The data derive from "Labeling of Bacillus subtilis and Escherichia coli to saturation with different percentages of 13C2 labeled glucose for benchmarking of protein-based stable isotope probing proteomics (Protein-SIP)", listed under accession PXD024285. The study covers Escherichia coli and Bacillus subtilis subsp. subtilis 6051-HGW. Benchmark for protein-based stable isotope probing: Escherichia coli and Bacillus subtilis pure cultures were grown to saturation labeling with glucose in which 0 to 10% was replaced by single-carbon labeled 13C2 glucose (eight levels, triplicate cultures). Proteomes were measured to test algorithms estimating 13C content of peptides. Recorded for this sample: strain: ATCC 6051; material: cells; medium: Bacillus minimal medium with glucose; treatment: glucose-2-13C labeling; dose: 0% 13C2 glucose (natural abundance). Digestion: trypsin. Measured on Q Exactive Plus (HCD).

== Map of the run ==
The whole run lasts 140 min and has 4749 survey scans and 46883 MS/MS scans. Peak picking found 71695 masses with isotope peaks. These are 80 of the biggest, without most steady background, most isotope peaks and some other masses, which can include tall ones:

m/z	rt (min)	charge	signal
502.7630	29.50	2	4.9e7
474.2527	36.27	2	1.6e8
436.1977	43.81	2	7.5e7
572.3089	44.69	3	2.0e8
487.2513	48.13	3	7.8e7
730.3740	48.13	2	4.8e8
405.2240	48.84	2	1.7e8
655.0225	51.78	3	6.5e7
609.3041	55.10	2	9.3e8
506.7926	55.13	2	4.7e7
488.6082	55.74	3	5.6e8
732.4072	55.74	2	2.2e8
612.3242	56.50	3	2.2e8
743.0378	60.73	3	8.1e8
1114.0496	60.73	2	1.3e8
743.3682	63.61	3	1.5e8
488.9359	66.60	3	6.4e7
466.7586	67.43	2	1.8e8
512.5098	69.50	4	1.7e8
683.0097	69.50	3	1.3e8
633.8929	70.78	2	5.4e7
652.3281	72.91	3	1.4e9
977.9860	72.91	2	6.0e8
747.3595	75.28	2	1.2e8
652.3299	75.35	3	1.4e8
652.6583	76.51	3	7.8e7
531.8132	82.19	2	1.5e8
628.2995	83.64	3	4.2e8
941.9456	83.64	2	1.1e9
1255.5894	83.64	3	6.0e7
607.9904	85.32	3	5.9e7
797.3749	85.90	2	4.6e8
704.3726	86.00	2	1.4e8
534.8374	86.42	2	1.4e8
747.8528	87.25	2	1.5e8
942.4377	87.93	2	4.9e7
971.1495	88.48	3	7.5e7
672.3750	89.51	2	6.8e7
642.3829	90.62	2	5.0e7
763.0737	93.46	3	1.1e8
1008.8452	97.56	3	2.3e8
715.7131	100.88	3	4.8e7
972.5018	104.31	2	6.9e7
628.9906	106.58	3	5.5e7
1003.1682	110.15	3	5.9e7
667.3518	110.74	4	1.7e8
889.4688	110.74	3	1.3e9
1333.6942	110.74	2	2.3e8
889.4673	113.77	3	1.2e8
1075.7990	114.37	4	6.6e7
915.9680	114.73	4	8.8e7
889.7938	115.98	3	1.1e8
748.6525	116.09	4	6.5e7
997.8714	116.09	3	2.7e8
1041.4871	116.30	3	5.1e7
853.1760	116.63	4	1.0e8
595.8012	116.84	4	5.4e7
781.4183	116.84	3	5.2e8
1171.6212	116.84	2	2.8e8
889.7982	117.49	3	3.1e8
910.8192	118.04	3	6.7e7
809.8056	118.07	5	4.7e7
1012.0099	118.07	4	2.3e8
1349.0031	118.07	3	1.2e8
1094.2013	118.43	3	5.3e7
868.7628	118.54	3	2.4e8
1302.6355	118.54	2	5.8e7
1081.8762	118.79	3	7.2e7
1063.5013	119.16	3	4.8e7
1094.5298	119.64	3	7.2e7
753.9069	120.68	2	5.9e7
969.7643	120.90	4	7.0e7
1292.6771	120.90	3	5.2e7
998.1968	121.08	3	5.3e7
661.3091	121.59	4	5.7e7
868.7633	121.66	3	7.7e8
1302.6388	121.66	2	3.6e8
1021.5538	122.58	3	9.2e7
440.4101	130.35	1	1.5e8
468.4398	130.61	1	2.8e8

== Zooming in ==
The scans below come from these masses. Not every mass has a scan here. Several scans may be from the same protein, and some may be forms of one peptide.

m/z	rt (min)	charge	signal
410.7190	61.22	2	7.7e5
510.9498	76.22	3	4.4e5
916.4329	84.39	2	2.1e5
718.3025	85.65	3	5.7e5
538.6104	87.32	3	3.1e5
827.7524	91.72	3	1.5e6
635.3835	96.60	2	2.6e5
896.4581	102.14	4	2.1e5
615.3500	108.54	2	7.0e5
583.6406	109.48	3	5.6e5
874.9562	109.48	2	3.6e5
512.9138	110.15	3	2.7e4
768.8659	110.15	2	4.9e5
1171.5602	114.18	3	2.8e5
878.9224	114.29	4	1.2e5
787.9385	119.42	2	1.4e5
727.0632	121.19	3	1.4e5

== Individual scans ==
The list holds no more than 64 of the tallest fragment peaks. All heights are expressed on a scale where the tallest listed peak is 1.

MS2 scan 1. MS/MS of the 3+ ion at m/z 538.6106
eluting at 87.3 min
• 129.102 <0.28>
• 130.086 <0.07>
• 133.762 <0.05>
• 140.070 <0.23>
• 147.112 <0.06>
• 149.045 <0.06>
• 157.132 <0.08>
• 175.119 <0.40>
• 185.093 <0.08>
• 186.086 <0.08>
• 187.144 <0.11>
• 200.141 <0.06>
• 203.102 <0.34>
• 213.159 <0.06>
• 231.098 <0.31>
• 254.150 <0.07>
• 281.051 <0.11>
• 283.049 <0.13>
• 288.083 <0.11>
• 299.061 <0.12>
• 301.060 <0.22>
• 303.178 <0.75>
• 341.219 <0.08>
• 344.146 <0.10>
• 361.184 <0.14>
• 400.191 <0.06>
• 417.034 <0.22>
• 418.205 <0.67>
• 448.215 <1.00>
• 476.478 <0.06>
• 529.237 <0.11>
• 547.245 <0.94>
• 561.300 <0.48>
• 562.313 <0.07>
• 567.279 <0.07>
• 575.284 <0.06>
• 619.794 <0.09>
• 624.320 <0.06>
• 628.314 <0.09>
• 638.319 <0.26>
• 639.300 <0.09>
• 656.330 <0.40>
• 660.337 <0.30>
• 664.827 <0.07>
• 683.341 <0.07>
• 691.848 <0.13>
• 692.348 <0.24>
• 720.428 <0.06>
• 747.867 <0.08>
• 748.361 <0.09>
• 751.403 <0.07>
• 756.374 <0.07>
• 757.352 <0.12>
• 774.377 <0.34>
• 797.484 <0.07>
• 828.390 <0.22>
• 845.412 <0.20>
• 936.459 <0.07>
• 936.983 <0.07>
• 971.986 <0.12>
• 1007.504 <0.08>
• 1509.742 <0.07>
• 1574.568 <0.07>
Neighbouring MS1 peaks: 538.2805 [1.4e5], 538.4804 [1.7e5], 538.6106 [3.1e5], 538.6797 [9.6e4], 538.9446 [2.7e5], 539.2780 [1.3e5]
Rank 1: QLVEDAIANLEN[Deamidated]GAR
ID confidence: secure
Protein: Cystathionine gamma-synthase/O-acetylhomoserine (thiol)-lyase (metI, O31631)
Ion assignments: 175.119 (y1) | 186.086 (int. AN) | 213.159 (int. LV) | 303.178 (y3) | 341.219 (b3) | 344.146 (int. VED) | 418.205 (y4) | 529.237 (y5-H2O) | 547.245 (y5) | 567.279 (b5-H2O) | 638.319 (b6-H2O) | 639.300 (b6-NH3) | 656.330 (b6) | 660.337 (y6) | 751.403 (b7-H2O) | 757.352 (y7-NH3) | 774.377 (y7) | 828.390 (y8-NH3) | 845.412 (y8)

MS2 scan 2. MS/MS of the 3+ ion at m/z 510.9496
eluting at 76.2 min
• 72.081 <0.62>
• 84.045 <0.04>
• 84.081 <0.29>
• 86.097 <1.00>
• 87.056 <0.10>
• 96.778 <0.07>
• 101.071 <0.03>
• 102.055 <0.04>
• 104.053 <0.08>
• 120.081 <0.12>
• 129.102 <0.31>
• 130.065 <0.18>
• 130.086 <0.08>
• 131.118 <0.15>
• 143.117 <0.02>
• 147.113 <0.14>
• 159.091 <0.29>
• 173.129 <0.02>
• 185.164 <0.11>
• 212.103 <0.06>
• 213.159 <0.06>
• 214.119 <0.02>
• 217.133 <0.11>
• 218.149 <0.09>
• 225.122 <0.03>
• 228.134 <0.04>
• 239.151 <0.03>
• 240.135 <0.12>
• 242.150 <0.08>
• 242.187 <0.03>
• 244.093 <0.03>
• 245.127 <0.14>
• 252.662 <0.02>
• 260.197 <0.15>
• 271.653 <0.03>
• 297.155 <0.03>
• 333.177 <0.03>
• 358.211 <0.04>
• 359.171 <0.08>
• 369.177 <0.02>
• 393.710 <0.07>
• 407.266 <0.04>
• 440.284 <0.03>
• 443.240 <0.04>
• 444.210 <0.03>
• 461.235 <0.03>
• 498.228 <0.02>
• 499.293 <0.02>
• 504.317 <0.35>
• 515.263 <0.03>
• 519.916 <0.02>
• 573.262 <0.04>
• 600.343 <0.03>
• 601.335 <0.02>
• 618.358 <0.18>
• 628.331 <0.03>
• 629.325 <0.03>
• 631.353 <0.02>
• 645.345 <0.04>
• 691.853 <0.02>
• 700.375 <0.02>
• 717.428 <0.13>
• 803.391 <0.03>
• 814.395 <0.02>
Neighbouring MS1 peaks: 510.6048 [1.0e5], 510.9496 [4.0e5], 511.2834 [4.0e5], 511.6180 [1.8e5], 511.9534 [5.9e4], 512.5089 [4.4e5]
Rank 1: LQKEEWVNPFLK
ID confidence: secure
Protein: Cystathionine gamma-synthase/O-acetylhomoserine (thiol)-lyase (metI, O31631)
Ion assignments: 72.081 (immonium V) | 84.045 (immonium E-H2O) | 84.081 (immonium K-NH3) | 86.097 (immonium L/I) | 87.056 (immonium N) | 101.071 (immonium Q) | 102.055 (immonium E) | 120.081 (immonium F) | 129.102 (y1-H2O) | 130.086 (y1-NH3) | 147.113 (y1) | 159.091 (immonium W) | 212.103 (int. NP) | 214.119 (int. VN) | 217.133 (int. PF-CO) | 225.122 (b2-NH3) | 242.150 (b2) | 242.187 (y2-H2O) | 245.127 (int. PF) | 252.662 (y4^2+) | 260.197 (y2) | 358.211 (int. PFL) | 359.171 (int. NPF) | 407.266 (y3) | 499.293 (b4) | 504.317 (y4) | 601.335 (y5-NH3) | 618.358 (y5) | 628.331 (b5) | 645.345 (y10^2+) | 700.375 (y11-H2O^2+) | 717.428 (y6) | 814.395 (b6)

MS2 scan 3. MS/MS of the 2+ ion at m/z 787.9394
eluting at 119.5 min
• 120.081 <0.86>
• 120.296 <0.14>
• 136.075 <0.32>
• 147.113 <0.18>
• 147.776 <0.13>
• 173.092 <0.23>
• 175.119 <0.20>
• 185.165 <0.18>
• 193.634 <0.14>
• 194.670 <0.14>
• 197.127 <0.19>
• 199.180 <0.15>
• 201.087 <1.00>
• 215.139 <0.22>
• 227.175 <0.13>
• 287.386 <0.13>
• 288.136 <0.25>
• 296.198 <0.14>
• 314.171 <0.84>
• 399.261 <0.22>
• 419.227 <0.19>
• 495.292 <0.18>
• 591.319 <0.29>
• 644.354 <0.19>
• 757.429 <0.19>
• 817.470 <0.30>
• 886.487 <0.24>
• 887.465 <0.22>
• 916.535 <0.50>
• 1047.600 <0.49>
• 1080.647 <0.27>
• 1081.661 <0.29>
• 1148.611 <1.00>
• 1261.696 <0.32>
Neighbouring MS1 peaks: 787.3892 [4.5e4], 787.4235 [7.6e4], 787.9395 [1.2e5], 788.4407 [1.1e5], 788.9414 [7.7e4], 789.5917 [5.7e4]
Rank 1: AEIITMVLEDLSLK
ID confidence: probable
Protein: Polyketide biosynthesis acyl-carrier-protein AcpK (acpK, Q7PC63)
Ion assignments: 147.113 (y1) | 173.092 (a2) | 197.127 (int. IT-H2O) | 199.180 (int. II-CO) | 201.087 (b2) | 215.139 (int. IT) | 227.175 (int. II) | 314.171 (b3) | 817.470 (y7) | 916.535 (y8) | 1148.611 (y10) | 1261.696 (y11)

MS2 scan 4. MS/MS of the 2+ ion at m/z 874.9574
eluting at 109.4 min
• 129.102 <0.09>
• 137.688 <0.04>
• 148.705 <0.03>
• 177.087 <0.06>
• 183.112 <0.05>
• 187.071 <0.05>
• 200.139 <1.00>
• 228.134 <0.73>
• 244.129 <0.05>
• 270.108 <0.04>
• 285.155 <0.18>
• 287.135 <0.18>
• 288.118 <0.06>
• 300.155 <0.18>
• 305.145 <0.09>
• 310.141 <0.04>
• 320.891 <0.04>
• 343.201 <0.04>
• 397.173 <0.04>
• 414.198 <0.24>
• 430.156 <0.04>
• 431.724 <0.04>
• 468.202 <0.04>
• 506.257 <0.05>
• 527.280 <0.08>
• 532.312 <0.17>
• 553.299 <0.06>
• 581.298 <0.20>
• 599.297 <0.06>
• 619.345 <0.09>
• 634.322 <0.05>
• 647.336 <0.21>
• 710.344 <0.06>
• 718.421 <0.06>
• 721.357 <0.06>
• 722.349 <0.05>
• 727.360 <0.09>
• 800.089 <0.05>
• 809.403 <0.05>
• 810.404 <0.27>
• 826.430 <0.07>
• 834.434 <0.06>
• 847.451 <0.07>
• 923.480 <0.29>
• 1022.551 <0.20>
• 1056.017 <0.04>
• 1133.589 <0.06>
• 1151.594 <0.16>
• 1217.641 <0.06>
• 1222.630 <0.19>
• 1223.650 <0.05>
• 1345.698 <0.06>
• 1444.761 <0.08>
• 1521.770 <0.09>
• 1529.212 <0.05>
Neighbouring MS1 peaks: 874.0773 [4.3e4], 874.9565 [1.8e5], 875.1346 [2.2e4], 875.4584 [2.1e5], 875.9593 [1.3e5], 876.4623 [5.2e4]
Rank 1: NIGELAEVLYDKVQSA
ID confidence: secure
Protein: Polyketide biosynthesis acyl-carrier-protein AcpK (acpK, Q7PC63)
Ion assignments: 177.087 (y2) | 187.071 (int. GE) | 200.139 (a2) | 228.134 (b2) | 244.129 (int. DK) | 285.155 (b3) | 287.135 (y3-H2O) | 288.118 (y3-NH3) | 300.155 (int. IGE) | 305.145 (y3) | 397.173 (b4-NH3) | 414.198 (b4) | 506.257 (int. YDKV) | 527.280 (b5) | 532.312 (y5) | 581.298 (b6-NH3) | 647.336 (y6) | 727.360 (b7) | 809.403 (b8-NH3) | 810.404 (y7) | 826.430 (b8) | 923.480 (y8) | 1022.551 (y9) | 1133.589 (y10-H2O) | 1151.594 (y10) | 1222.630 (y11) | 1345.698 (b12) | 1444.761 (b13) | 1521.770 (y14)

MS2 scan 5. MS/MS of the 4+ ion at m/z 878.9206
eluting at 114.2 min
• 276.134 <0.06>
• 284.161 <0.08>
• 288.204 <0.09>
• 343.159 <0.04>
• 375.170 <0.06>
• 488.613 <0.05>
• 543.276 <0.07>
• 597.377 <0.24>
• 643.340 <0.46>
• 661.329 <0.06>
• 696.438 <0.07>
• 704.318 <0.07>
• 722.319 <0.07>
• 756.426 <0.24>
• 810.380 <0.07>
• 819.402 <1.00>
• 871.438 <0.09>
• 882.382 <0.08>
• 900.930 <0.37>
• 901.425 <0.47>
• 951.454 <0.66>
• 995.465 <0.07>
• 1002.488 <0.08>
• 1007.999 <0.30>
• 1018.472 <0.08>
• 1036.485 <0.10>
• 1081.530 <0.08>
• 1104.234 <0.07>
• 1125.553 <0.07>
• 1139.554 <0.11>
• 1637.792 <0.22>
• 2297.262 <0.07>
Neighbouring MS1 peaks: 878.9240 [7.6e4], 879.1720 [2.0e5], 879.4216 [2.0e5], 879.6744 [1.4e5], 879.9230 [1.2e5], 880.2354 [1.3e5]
Rank 1: TIC[Carbamidomethyl]FAESLGGVESFITYPATQTHMDIPEEIR
ID confidence: probable
Protein: Cystathionine gamma-synthase/O-acetylhomoserine (thiol)-lyase (metI, O31631)
Ion assignments: 288.204 (y2) | 343.159 (int. GGVE) | 375.170 (b3) | 643.340 (y5) | 722.319 (b6) | 756.426 (y6) | 819.402 (y14^2+) | 900.930 (y15^2+) | 901.425 (y15^2+ iso1) | 951.454 (y16^2+) | 1002.488 (y8) | 1007.999 (y17^2+) | 1018.472 (b10-H2O) | 1036.485 (b10) | 1081.530 (y18^2+) | 1139.554 (y9) | 1637.792 (y14)

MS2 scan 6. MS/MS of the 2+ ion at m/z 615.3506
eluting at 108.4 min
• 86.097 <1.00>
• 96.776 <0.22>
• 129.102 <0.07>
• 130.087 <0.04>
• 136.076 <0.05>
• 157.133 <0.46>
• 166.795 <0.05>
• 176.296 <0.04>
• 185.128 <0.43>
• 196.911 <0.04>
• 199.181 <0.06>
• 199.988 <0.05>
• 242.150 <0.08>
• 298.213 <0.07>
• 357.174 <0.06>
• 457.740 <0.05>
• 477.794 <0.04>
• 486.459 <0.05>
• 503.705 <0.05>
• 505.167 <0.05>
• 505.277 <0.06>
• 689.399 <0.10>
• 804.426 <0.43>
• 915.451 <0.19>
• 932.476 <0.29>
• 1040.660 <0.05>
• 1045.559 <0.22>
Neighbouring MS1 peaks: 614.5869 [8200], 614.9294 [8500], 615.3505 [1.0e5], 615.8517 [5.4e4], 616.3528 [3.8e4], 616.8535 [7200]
Rank 1: ALIQDIANMLK
ID confidence: secure
Protein: Uncharacterized protein YlbA (ylbA, O34743)
Ion assignments: 86.097 (immonium L/I) | 129.102 (y1-H2O) | 130.087 (y1-NH3) | 157.133 (a2) | 185.128 (b2) | 242.150 (int. IQ) | 298.213 (b3) | 357.174 (int. IQD) | 457.740 (y8-H2O^2+) | 505.277 (y4) | 689.399 (y6) | 804.426 (y7) | 915.451 (y8-NH3) | 932.476 (y8) | 1045.559 (y9)

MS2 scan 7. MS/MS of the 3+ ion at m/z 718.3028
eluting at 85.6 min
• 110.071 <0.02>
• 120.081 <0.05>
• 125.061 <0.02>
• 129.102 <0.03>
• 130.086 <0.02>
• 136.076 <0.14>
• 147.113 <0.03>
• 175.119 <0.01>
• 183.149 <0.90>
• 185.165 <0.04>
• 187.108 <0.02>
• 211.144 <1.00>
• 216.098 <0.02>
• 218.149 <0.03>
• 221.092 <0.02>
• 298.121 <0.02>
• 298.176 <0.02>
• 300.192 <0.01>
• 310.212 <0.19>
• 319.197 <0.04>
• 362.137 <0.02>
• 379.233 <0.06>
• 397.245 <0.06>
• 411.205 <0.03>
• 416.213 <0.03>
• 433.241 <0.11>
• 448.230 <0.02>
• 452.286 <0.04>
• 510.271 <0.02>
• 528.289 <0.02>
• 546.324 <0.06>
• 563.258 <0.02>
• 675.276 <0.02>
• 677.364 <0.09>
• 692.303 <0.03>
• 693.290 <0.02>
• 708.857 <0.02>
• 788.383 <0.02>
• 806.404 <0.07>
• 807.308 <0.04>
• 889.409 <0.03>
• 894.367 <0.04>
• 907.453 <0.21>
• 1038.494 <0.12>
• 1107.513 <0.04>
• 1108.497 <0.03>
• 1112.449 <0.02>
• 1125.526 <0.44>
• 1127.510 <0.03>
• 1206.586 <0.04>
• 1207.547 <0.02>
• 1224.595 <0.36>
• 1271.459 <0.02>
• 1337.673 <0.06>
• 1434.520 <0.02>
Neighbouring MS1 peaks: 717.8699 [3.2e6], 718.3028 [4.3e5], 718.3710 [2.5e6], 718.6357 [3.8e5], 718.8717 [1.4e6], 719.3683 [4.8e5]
Rank 1: YGLTFHYDDFSDEDC[Carbamidomethyl]LR
ID confidence: probable
Protein: Cystathionine gamma-synthase/O-acetylhomoserine (thiol)-lyase (metI, O31631)
Ion assignments: 110.071 (immonium H) | 120.081 (immonium F) | 136.076 (immonium Y) | 175.119 (y1) | 221.092 (b2) | 448.230 (y3) | 563.258 (y4) | 675.276 (y5-NH3) | 692.303 (y5) | 894.367 (y7) | 1112.449 (b9) | 1434.520 (y11)
Probable second peptide in the scan: PLVSMTEMLNTAK/2 at m/z 717.87, with 147.113 (y1) | 211.144 (b2) | 218.149 (y2) | 310.212 (b3) | 319.197 (y3) | 397.245 (b4) | 433.241 (y4) | 546.324 (y5) | 677.364 (y6) | 806.404 (y7) | 889.409 (b8) | 907.453 (y8) | 1038.494 (y9) | 1125.526 (y10) | 1224.595 (y11) | 1337.673 (y12)

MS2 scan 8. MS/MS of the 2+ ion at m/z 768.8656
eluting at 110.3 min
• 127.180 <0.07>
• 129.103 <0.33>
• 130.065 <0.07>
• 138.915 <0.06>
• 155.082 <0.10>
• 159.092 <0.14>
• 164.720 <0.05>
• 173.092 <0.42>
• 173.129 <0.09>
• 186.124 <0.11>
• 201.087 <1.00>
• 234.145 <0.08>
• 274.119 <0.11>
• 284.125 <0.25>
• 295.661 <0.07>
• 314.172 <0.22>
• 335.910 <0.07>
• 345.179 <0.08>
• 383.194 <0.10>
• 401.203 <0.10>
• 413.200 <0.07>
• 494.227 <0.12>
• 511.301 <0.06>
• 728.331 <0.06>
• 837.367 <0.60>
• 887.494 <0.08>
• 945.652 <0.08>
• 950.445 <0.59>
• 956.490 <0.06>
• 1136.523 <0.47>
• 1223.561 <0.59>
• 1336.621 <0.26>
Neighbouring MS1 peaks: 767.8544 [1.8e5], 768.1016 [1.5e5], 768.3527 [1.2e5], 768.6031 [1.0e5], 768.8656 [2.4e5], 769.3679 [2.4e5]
Rank 1: AELSWLDDLMESK
ID confidence: secure
Protein: Uncharacterized protein YlbA (ylbA, O34743)
Ion assignments: 129.103 (y1-H2O) | 159.092 (immonium W) | 173.092 (a2) | 201.087 (b2) | 234.145 (y2) | 274.119 (int. SW) | 314.172 (b3) | 345.179 (y3-H2O) | 383.194 (b4-H2O) | 401.203 (b4) | 494.227 (y4) | 837.367 (y7) | 950.445 (y8) | 1136.523 (y9) | 1223.561 (y10)

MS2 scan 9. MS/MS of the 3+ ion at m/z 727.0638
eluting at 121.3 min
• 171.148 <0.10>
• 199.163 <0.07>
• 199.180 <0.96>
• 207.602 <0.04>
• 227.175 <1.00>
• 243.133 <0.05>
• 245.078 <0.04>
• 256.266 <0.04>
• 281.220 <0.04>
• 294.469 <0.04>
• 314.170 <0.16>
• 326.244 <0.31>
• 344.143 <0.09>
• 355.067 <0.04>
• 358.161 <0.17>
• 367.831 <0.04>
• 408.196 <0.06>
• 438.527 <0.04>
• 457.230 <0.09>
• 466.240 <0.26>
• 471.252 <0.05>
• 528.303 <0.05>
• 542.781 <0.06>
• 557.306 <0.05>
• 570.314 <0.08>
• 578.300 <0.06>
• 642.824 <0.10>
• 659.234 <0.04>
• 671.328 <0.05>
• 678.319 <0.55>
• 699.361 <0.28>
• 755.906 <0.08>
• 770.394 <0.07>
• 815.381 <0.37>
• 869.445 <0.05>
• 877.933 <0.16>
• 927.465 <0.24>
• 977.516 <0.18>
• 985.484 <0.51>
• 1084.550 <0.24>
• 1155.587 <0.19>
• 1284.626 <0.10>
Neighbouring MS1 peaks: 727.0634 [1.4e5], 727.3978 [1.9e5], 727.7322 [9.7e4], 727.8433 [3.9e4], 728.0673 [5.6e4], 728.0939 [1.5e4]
Rank 1: LLVVDELLEAVGLHPDFGSR
ID confidence: secure
Protein: Putative oligopeptide transport ATP-binding protein YkfD (ykfD, C0SP98)
Ion assignments: 199.180 (a2) | 227.175 (b2) | 243.133 (int. EL) | 245.078 (int. DE) | 314.170 (int. VVD) | 326.244 (b3) | 344.143 (int. VDE) | 358.161 (int. DEL) | 408.196 (y7^2+) | 457.230 (int. VDEL) | 466.240 (y4) | 542.781 (y10^2+) | 578.300 (y11^2+) | 642.824 (y12^2+) | 678.319 (y6) | 699.361 (y13^2+) | 755.906 (y14^2+) | 815.381 (y7) | 877.933 (y16^2+) | 927.465 (y17^2+) | 985.484 (y9) | 1084.550 (y10) | 1155.587 (y11) | 1284.626 (y12)

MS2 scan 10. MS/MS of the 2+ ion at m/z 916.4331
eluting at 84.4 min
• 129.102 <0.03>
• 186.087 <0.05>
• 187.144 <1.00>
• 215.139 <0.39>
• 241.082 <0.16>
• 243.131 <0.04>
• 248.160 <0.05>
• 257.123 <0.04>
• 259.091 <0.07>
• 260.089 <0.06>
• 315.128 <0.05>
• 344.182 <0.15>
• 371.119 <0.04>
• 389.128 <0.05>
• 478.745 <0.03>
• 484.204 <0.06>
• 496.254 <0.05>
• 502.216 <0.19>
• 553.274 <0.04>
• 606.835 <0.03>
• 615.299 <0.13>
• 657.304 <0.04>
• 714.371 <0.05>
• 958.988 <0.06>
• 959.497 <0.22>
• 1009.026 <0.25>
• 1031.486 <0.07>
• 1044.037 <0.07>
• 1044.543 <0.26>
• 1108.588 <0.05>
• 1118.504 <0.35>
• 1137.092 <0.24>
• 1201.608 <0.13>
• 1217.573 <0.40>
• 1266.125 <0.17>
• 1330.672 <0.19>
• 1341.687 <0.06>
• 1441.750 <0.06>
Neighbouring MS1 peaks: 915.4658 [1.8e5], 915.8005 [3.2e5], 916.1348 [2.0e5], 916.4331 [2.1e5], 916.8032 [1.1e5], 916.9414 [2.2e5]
Rank 1: SGDELIVSSDLYGGTYR
ID confidence: probable
Protein: Cystathionine gamma-synthase/O-acetylhomoserine (thiol)-lyase (metI, O31631)
Ion assignments: 260.089 (b3) | 371.119 (b4-H2O) | 389.128 (b4) | 484.204 (b5-H2O) | 496.254 (y4) | 502.216 (b5) | 553.274 (y5) | 615.299 (b6) | 714.371 (b7) | 1031.486 (y9) | 1118.504 (y10) | 1217.573 (y11) | 1330.672 (y12)

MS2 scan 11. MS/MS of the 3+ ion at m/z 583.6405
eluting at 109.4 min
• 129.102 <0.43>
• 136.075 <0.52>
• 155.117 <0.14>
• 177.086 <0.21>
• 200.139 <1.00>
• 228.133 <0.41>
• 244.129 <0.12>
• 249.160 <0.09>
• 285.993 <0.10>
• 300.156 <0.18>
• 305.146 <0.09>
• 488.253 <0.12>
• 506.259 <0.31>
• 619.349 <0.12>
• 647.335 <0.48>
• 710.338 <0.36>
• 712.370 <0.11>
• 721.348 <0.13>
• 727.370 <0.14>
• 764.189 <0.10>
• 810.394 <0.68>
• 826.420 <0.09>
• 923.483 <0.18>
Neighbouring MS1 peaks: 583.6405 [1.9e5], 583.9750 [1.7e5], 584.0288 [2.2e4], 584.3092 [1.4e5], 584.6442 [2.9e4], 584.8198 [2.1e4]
Same neutral mass as scan 4, in a different charge state and at about the same time. The peaks in common include scan 4's b2, b7, b8, y2, y3, y6, y7 and y8.
Rank 1: NIGELAEVLYDKVQSA
ID confidence: probable
Protein: Polyketide biosynthesis acyl-carrier-protein AcpK (acpK, Q7PC63)
Ion assignments: 136.075 (immonium Y) | 177.086 (y2) | 200.139 (a2) | 228.133 (b2) | 244.129 (int. DK) | 300.156 (int. IGE) | 305.146 (y3) | 506.259 (int. YDKV) | 647.335 (y6) | 710.338 (b7-NH3) | 727.370 (b7) | 810.394 (y7) | 826.420 (b8) | 923.483 (y8)

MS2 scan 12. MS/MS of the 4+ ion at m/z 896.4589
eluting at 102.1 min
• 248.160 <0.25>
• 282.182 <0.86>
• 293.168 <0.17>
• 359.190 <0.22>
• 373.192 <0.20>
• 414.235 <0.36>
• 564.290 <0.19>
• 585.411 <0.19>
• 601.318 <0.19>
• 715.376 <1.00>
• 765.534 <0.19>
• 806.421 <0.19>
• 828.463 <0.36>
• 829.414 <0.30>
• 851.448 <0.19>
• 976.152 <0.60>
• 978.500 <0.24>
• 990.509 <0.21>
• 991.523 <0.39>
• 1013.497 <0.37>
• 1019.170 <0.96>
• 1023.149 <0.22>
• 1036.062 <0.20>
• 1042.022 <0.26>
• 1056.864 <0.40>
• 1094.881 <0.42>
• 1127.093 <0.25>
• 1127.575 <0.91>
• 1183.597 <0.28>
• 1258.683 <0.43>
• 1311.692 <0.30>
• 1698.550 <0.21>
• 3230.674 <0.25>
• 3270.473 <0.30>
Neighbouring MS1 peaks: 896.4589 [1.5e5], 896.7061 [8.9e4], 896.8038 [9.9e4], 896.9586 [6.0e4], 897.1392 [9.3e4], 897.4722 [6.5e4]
Rank 1: not identified
Some peaks fit a peptide that may have been co-isolated: SSAILEPGM[Oxidation]VVTVEPGIYIPETGGVR/3 at m/z 896.47, with 359.190 (b4) | 601.318 (b6) | 715.376 (y7) | 828.463 (y8) | 991.523 (y9) | 1258.683 (y12)

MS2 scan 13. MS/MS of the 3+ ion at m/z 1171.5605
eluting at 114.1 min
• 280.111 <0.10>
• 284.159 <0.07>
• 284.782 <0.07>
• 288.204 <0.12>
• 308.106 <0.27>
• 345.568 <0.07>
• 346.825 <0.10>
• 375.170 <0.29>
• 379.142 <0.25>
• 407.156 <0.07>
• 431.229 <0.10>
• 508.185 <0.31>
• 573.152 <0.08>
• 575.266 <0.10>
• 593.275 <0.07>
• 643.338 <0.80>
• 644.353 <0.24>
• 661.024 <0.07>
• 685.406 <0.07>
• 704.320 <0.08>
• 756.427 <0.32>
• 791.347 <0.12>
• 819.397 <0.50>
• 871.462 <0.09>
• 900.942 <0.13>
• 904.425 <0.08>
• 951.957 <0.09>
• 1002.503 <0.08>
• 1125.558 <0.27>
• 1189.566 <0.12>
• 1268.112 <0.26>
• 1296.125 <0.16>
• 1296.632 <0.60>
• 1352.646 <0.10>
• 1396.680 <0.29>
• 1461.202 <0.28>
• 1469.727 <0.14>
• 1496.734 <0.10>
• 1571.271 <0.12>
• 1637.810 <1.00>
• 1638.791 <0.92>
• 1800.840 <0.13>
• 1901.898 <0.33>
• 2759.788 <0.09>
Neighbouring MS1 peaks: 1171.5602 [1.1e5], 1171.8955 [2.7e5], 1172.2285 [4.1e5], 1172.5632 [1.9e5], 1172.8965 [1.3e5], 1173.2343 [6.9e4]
The same neutral mass as scan 5, at another charge and at about the same time. Shared peaks include that scan's b3, y2, y5, y6, y8, y14, y14^2+ and y15^2+.
Rank 1: TIC[Carbamidomethyl]FAESLGGVESFITYPATQTHMDIPEEIR
ID confidence: probable
Protein: Cystathionine gamma-synthase/O-acetylhomoserine (thiol)-lyase (metI, O31631)
Ion assignments: 280.111 (int. C[Carbamidomethyl]F-CO) | 288.204 (y2) | 308.106 (int. C[Carbamidomethyl]F) | 375.170 (b3) | 379.142 (int. C[Carbamidomethyl]FA) | 508.185 (int. C[Carbamidomethyl]FAE) | 575.266 (b5-H2O) | 593.275 (b5) | 643.338 (y5) | 704.320 (b6-H2O) | 756.427 (y6) | 791.347 (b7-H2O) | 819.397 (y14^2+) | 871.462 (y7) | 900.942 (y15^2+) | 904.425 (b8-H2O) | 1002.503 (y8) | 1189.566 (y20^2+) | 1296.125 (y23^2+) | 1352.646 (y24^2+) | 1469.727 (y12) | 1637.810 (y14) | 1800.840 (y15) | 1901.898 (y16)

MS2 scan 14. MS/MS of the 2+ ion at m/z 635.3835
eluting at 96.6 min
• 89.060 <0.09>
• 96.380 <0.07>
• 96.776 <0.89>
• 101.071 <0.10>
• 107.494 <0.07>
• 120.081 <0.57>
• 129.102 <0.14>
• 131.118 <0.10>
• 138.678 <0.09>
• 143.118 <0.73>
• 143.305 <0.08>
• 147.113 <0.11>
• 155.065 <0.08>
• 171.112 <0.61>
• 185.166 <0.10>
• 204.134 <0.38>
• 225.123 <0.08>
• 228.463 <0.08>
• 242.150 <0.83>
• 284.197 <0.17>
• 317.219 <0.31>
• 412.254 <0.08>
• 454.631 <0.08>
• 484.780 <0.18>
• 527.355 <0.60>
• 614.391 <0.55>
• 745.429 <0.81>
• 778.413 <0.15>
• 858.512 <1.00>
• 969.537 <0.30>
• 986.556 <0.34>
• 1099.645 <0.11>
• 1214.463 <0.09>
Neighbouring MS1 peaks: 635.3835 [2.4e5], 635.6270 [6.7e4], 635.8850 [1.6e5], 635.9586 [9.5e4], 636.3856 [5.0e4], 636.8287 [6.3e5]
Rank 1: AVIQLMSPLLGK
ID confidence: secure
Protein: Uncharacterized protein YlbA (ylbA, O34743)
Ion assignments: 101.071 (immonium Q) | 129.102 (y1-H2O) | 143.118 (a2) | 147.113 (y1) | 171.112 (b2) | 204.134 (y2) | 242.150 (int. IQ) | 284.197 (b3) | 317.219 (y3) | 412.254 (b4) | 484.780 (y9-H2O^2+) | 527.355 (y5) | 614.391 (y6) | 745.429 (y7) | 858.512 (y8) | 969.537 (y9-NH3) | 1099.645 (y10)

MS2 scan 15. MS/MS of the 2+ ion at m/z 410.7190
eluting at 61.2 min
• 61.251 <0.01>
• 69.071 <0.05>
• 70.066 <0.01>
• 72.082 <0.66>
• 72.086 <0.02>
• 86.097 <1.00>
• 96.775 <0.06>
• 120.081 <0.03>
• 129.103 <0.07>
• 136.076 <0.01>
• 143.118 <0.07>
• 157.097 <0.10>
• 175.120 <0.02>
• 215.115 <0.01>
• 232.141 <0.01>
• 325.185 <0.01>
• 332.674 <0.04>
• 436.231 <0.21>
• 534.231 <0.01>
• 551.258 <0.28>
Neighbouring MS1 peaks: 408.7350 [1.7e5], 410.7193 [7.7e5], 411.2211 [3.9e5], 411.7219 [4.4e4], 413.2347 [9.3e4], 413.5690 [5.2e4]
Rank 1: no reliable match

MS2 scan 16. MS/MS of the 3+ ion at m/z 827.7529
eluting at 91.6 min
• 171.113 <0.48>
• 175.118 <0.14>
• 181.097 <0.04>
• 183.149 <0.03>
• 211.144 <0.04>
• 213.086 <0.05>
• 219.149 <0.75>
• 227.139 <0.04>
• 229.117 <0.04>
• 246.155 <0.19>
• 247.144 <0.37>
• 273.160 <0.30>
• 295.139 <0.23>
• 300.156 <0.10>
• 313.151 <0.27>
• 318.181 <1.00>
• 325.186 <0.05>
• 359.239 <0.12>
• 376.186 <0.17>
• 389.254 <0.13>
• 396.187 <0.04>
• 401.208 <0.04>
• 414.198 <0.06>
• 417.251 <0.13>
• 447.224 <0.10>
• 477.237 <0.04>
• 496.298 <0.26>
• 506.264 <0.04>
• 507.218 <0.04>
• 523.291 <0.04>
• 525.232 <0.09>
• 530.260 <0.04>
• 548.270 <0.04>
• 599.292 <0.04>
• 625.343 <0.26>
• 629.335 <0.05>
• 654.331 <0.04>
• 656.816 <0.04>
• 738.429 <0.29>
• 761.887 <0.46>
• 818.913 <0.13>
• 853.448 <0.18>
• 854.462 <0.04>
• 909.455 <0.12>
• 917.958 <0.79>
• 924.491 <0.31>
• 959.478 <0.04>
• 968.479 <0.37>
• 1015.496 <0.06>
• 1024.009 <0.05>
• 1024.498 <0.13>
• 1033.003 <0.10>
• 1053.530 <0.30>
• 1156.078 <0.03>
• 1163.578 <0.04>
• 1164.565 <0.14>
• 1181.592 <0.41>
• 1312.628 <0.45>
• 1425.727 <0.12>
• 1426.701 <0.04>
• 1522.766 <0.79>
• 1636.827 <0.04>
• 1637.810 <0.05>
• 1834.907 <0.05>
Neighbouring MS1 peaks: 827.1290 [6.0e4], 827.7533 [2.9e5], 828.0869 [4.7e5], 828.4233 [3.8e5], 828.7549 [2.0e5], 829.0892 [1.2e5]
Rank 1: AVFVETPTNPLMQEADIEHIAR
ID confidence: secure
Protein: Cystathionine gamma-synthase/O-acetylhomoserine (thiol)-lyase (metI, O31631)
Ion assignments: 171.113 (b2) | 175.118 (y1) | 183.149 (int. PL-CO) | 211.144 (int. PL) | 219.149 (int. VF-CO) | 229.117 (int. VE) | 246.155 (y2) | 247.144 (int. VF) | 295.139 (int. PTN-H2O) | 300.156 (int. TPT) | 313.151 (int. PTN) | 318.181 (b3) | 325.186 (int. NPL) | 359.239 (y3) | 376.186 (int. FVE) | 389.254 (a4) | 414.198 (int. TPTN) | 417.251 (b4) | 477.237 (int. FVET) | 496.298 (y4) | 523.291 (int. PTNPL) | 625.343 (y5) | 629.335 (b6-H2O) | 654.331 (int. PTNPLM) | 656.816 (y11^2+) | 738.429 (y6) | 761.887 (y13^2+) | 818.913 (y14^2+) | 853.448 (y7) | 909.455 (y16-NH3^2+) | 917.958 (y16^2+) | 924.491 (y8) | 959.478 (b9) | 968.479 (y17^2+) | 1024.009 (y18-H2O^2+) | 1024.498 (y18-NH3^2+) | 1033.003 (y18^2+) | 1053.530 (y9) | 1156.078 (y20^2+) | 1163.578 (y10-H2O) | 1164.565 (y10-NH3) | 1181.592 (y10) | 1312.628 (y11) | 1425.727 (y12) | 1522.766 (y13) | 1636.827 (y14) | 1834.907 (y16)

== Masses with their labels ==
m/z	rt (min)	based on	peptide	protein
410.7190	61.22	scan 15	unknown	-
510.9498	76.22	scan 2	LQKEEWVNPFLK	metI
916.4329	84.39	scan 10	SGDELIVSSDLYGGTYR	metI
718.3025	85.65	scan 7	YGLTFHYDDFSDEDC[Carbamidomethyl]LR	metI
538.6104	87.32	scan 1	QLVEDAIANLEN[Deamidated]GAR	metI
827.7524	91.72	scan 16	AVFVETPTNPLMQEADIEHIAR	metI
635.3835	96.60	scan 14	AVIQLMSPLLGK	ylbA
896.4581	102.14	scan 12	unknown	-
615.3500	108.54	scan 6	ALIQDIANMLK	ylbA
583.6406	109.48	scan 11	NIGELAEVLYDKVQSA	acpK
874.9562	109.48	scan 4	NIGELAEVLYDKVQSA	acpK
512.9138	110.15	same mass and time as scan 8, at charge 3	AELSWLDDLMESK	ylbA
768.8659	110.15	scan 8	AELSWLDDLMESK	ylbA
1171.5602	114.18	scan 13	TIC[Carbamidomethyl]FAESLGGVESFITYPATQTHMDIPEEIR	metI
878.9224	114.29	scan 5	TIC[Carbamidomethyl]FAESLGGVESFITYPATQTHMDIPEEIR	metI
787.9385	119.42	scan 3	AEIITMVLEDLSLK	acpK
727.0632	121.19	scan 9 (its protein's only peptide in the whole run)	LLVVDELLEAVGLHPDFGSR	ykfD (rests on one peptide)

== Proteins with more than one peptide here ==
- Scans 1, 2, 5, 7, 10, 13 and 16: 6 peptides of Cystathionine gamma-synthase/O-acetylhomoserine (thiol)-lyase (metI, O31631). These scans cover residues 55-69, 89-105, 114-130, 139-160, 287-298 and 302-332 of its 373 residues.
- Scans 3, 4 and 11: 2 peptides of Polyketide biosynthesis acyl-carrier-protein AcpK (acpK, Q7PC63). These scans cover residues 43-56 and 67-82 of its 82 residues.
- Scans 6, 8 and 14: 3 peptides of Uncharacterized protein YlbA (ylbA, O34743). These scans cover residues 14-26, 70-81 and 106-116 of its 120 residues.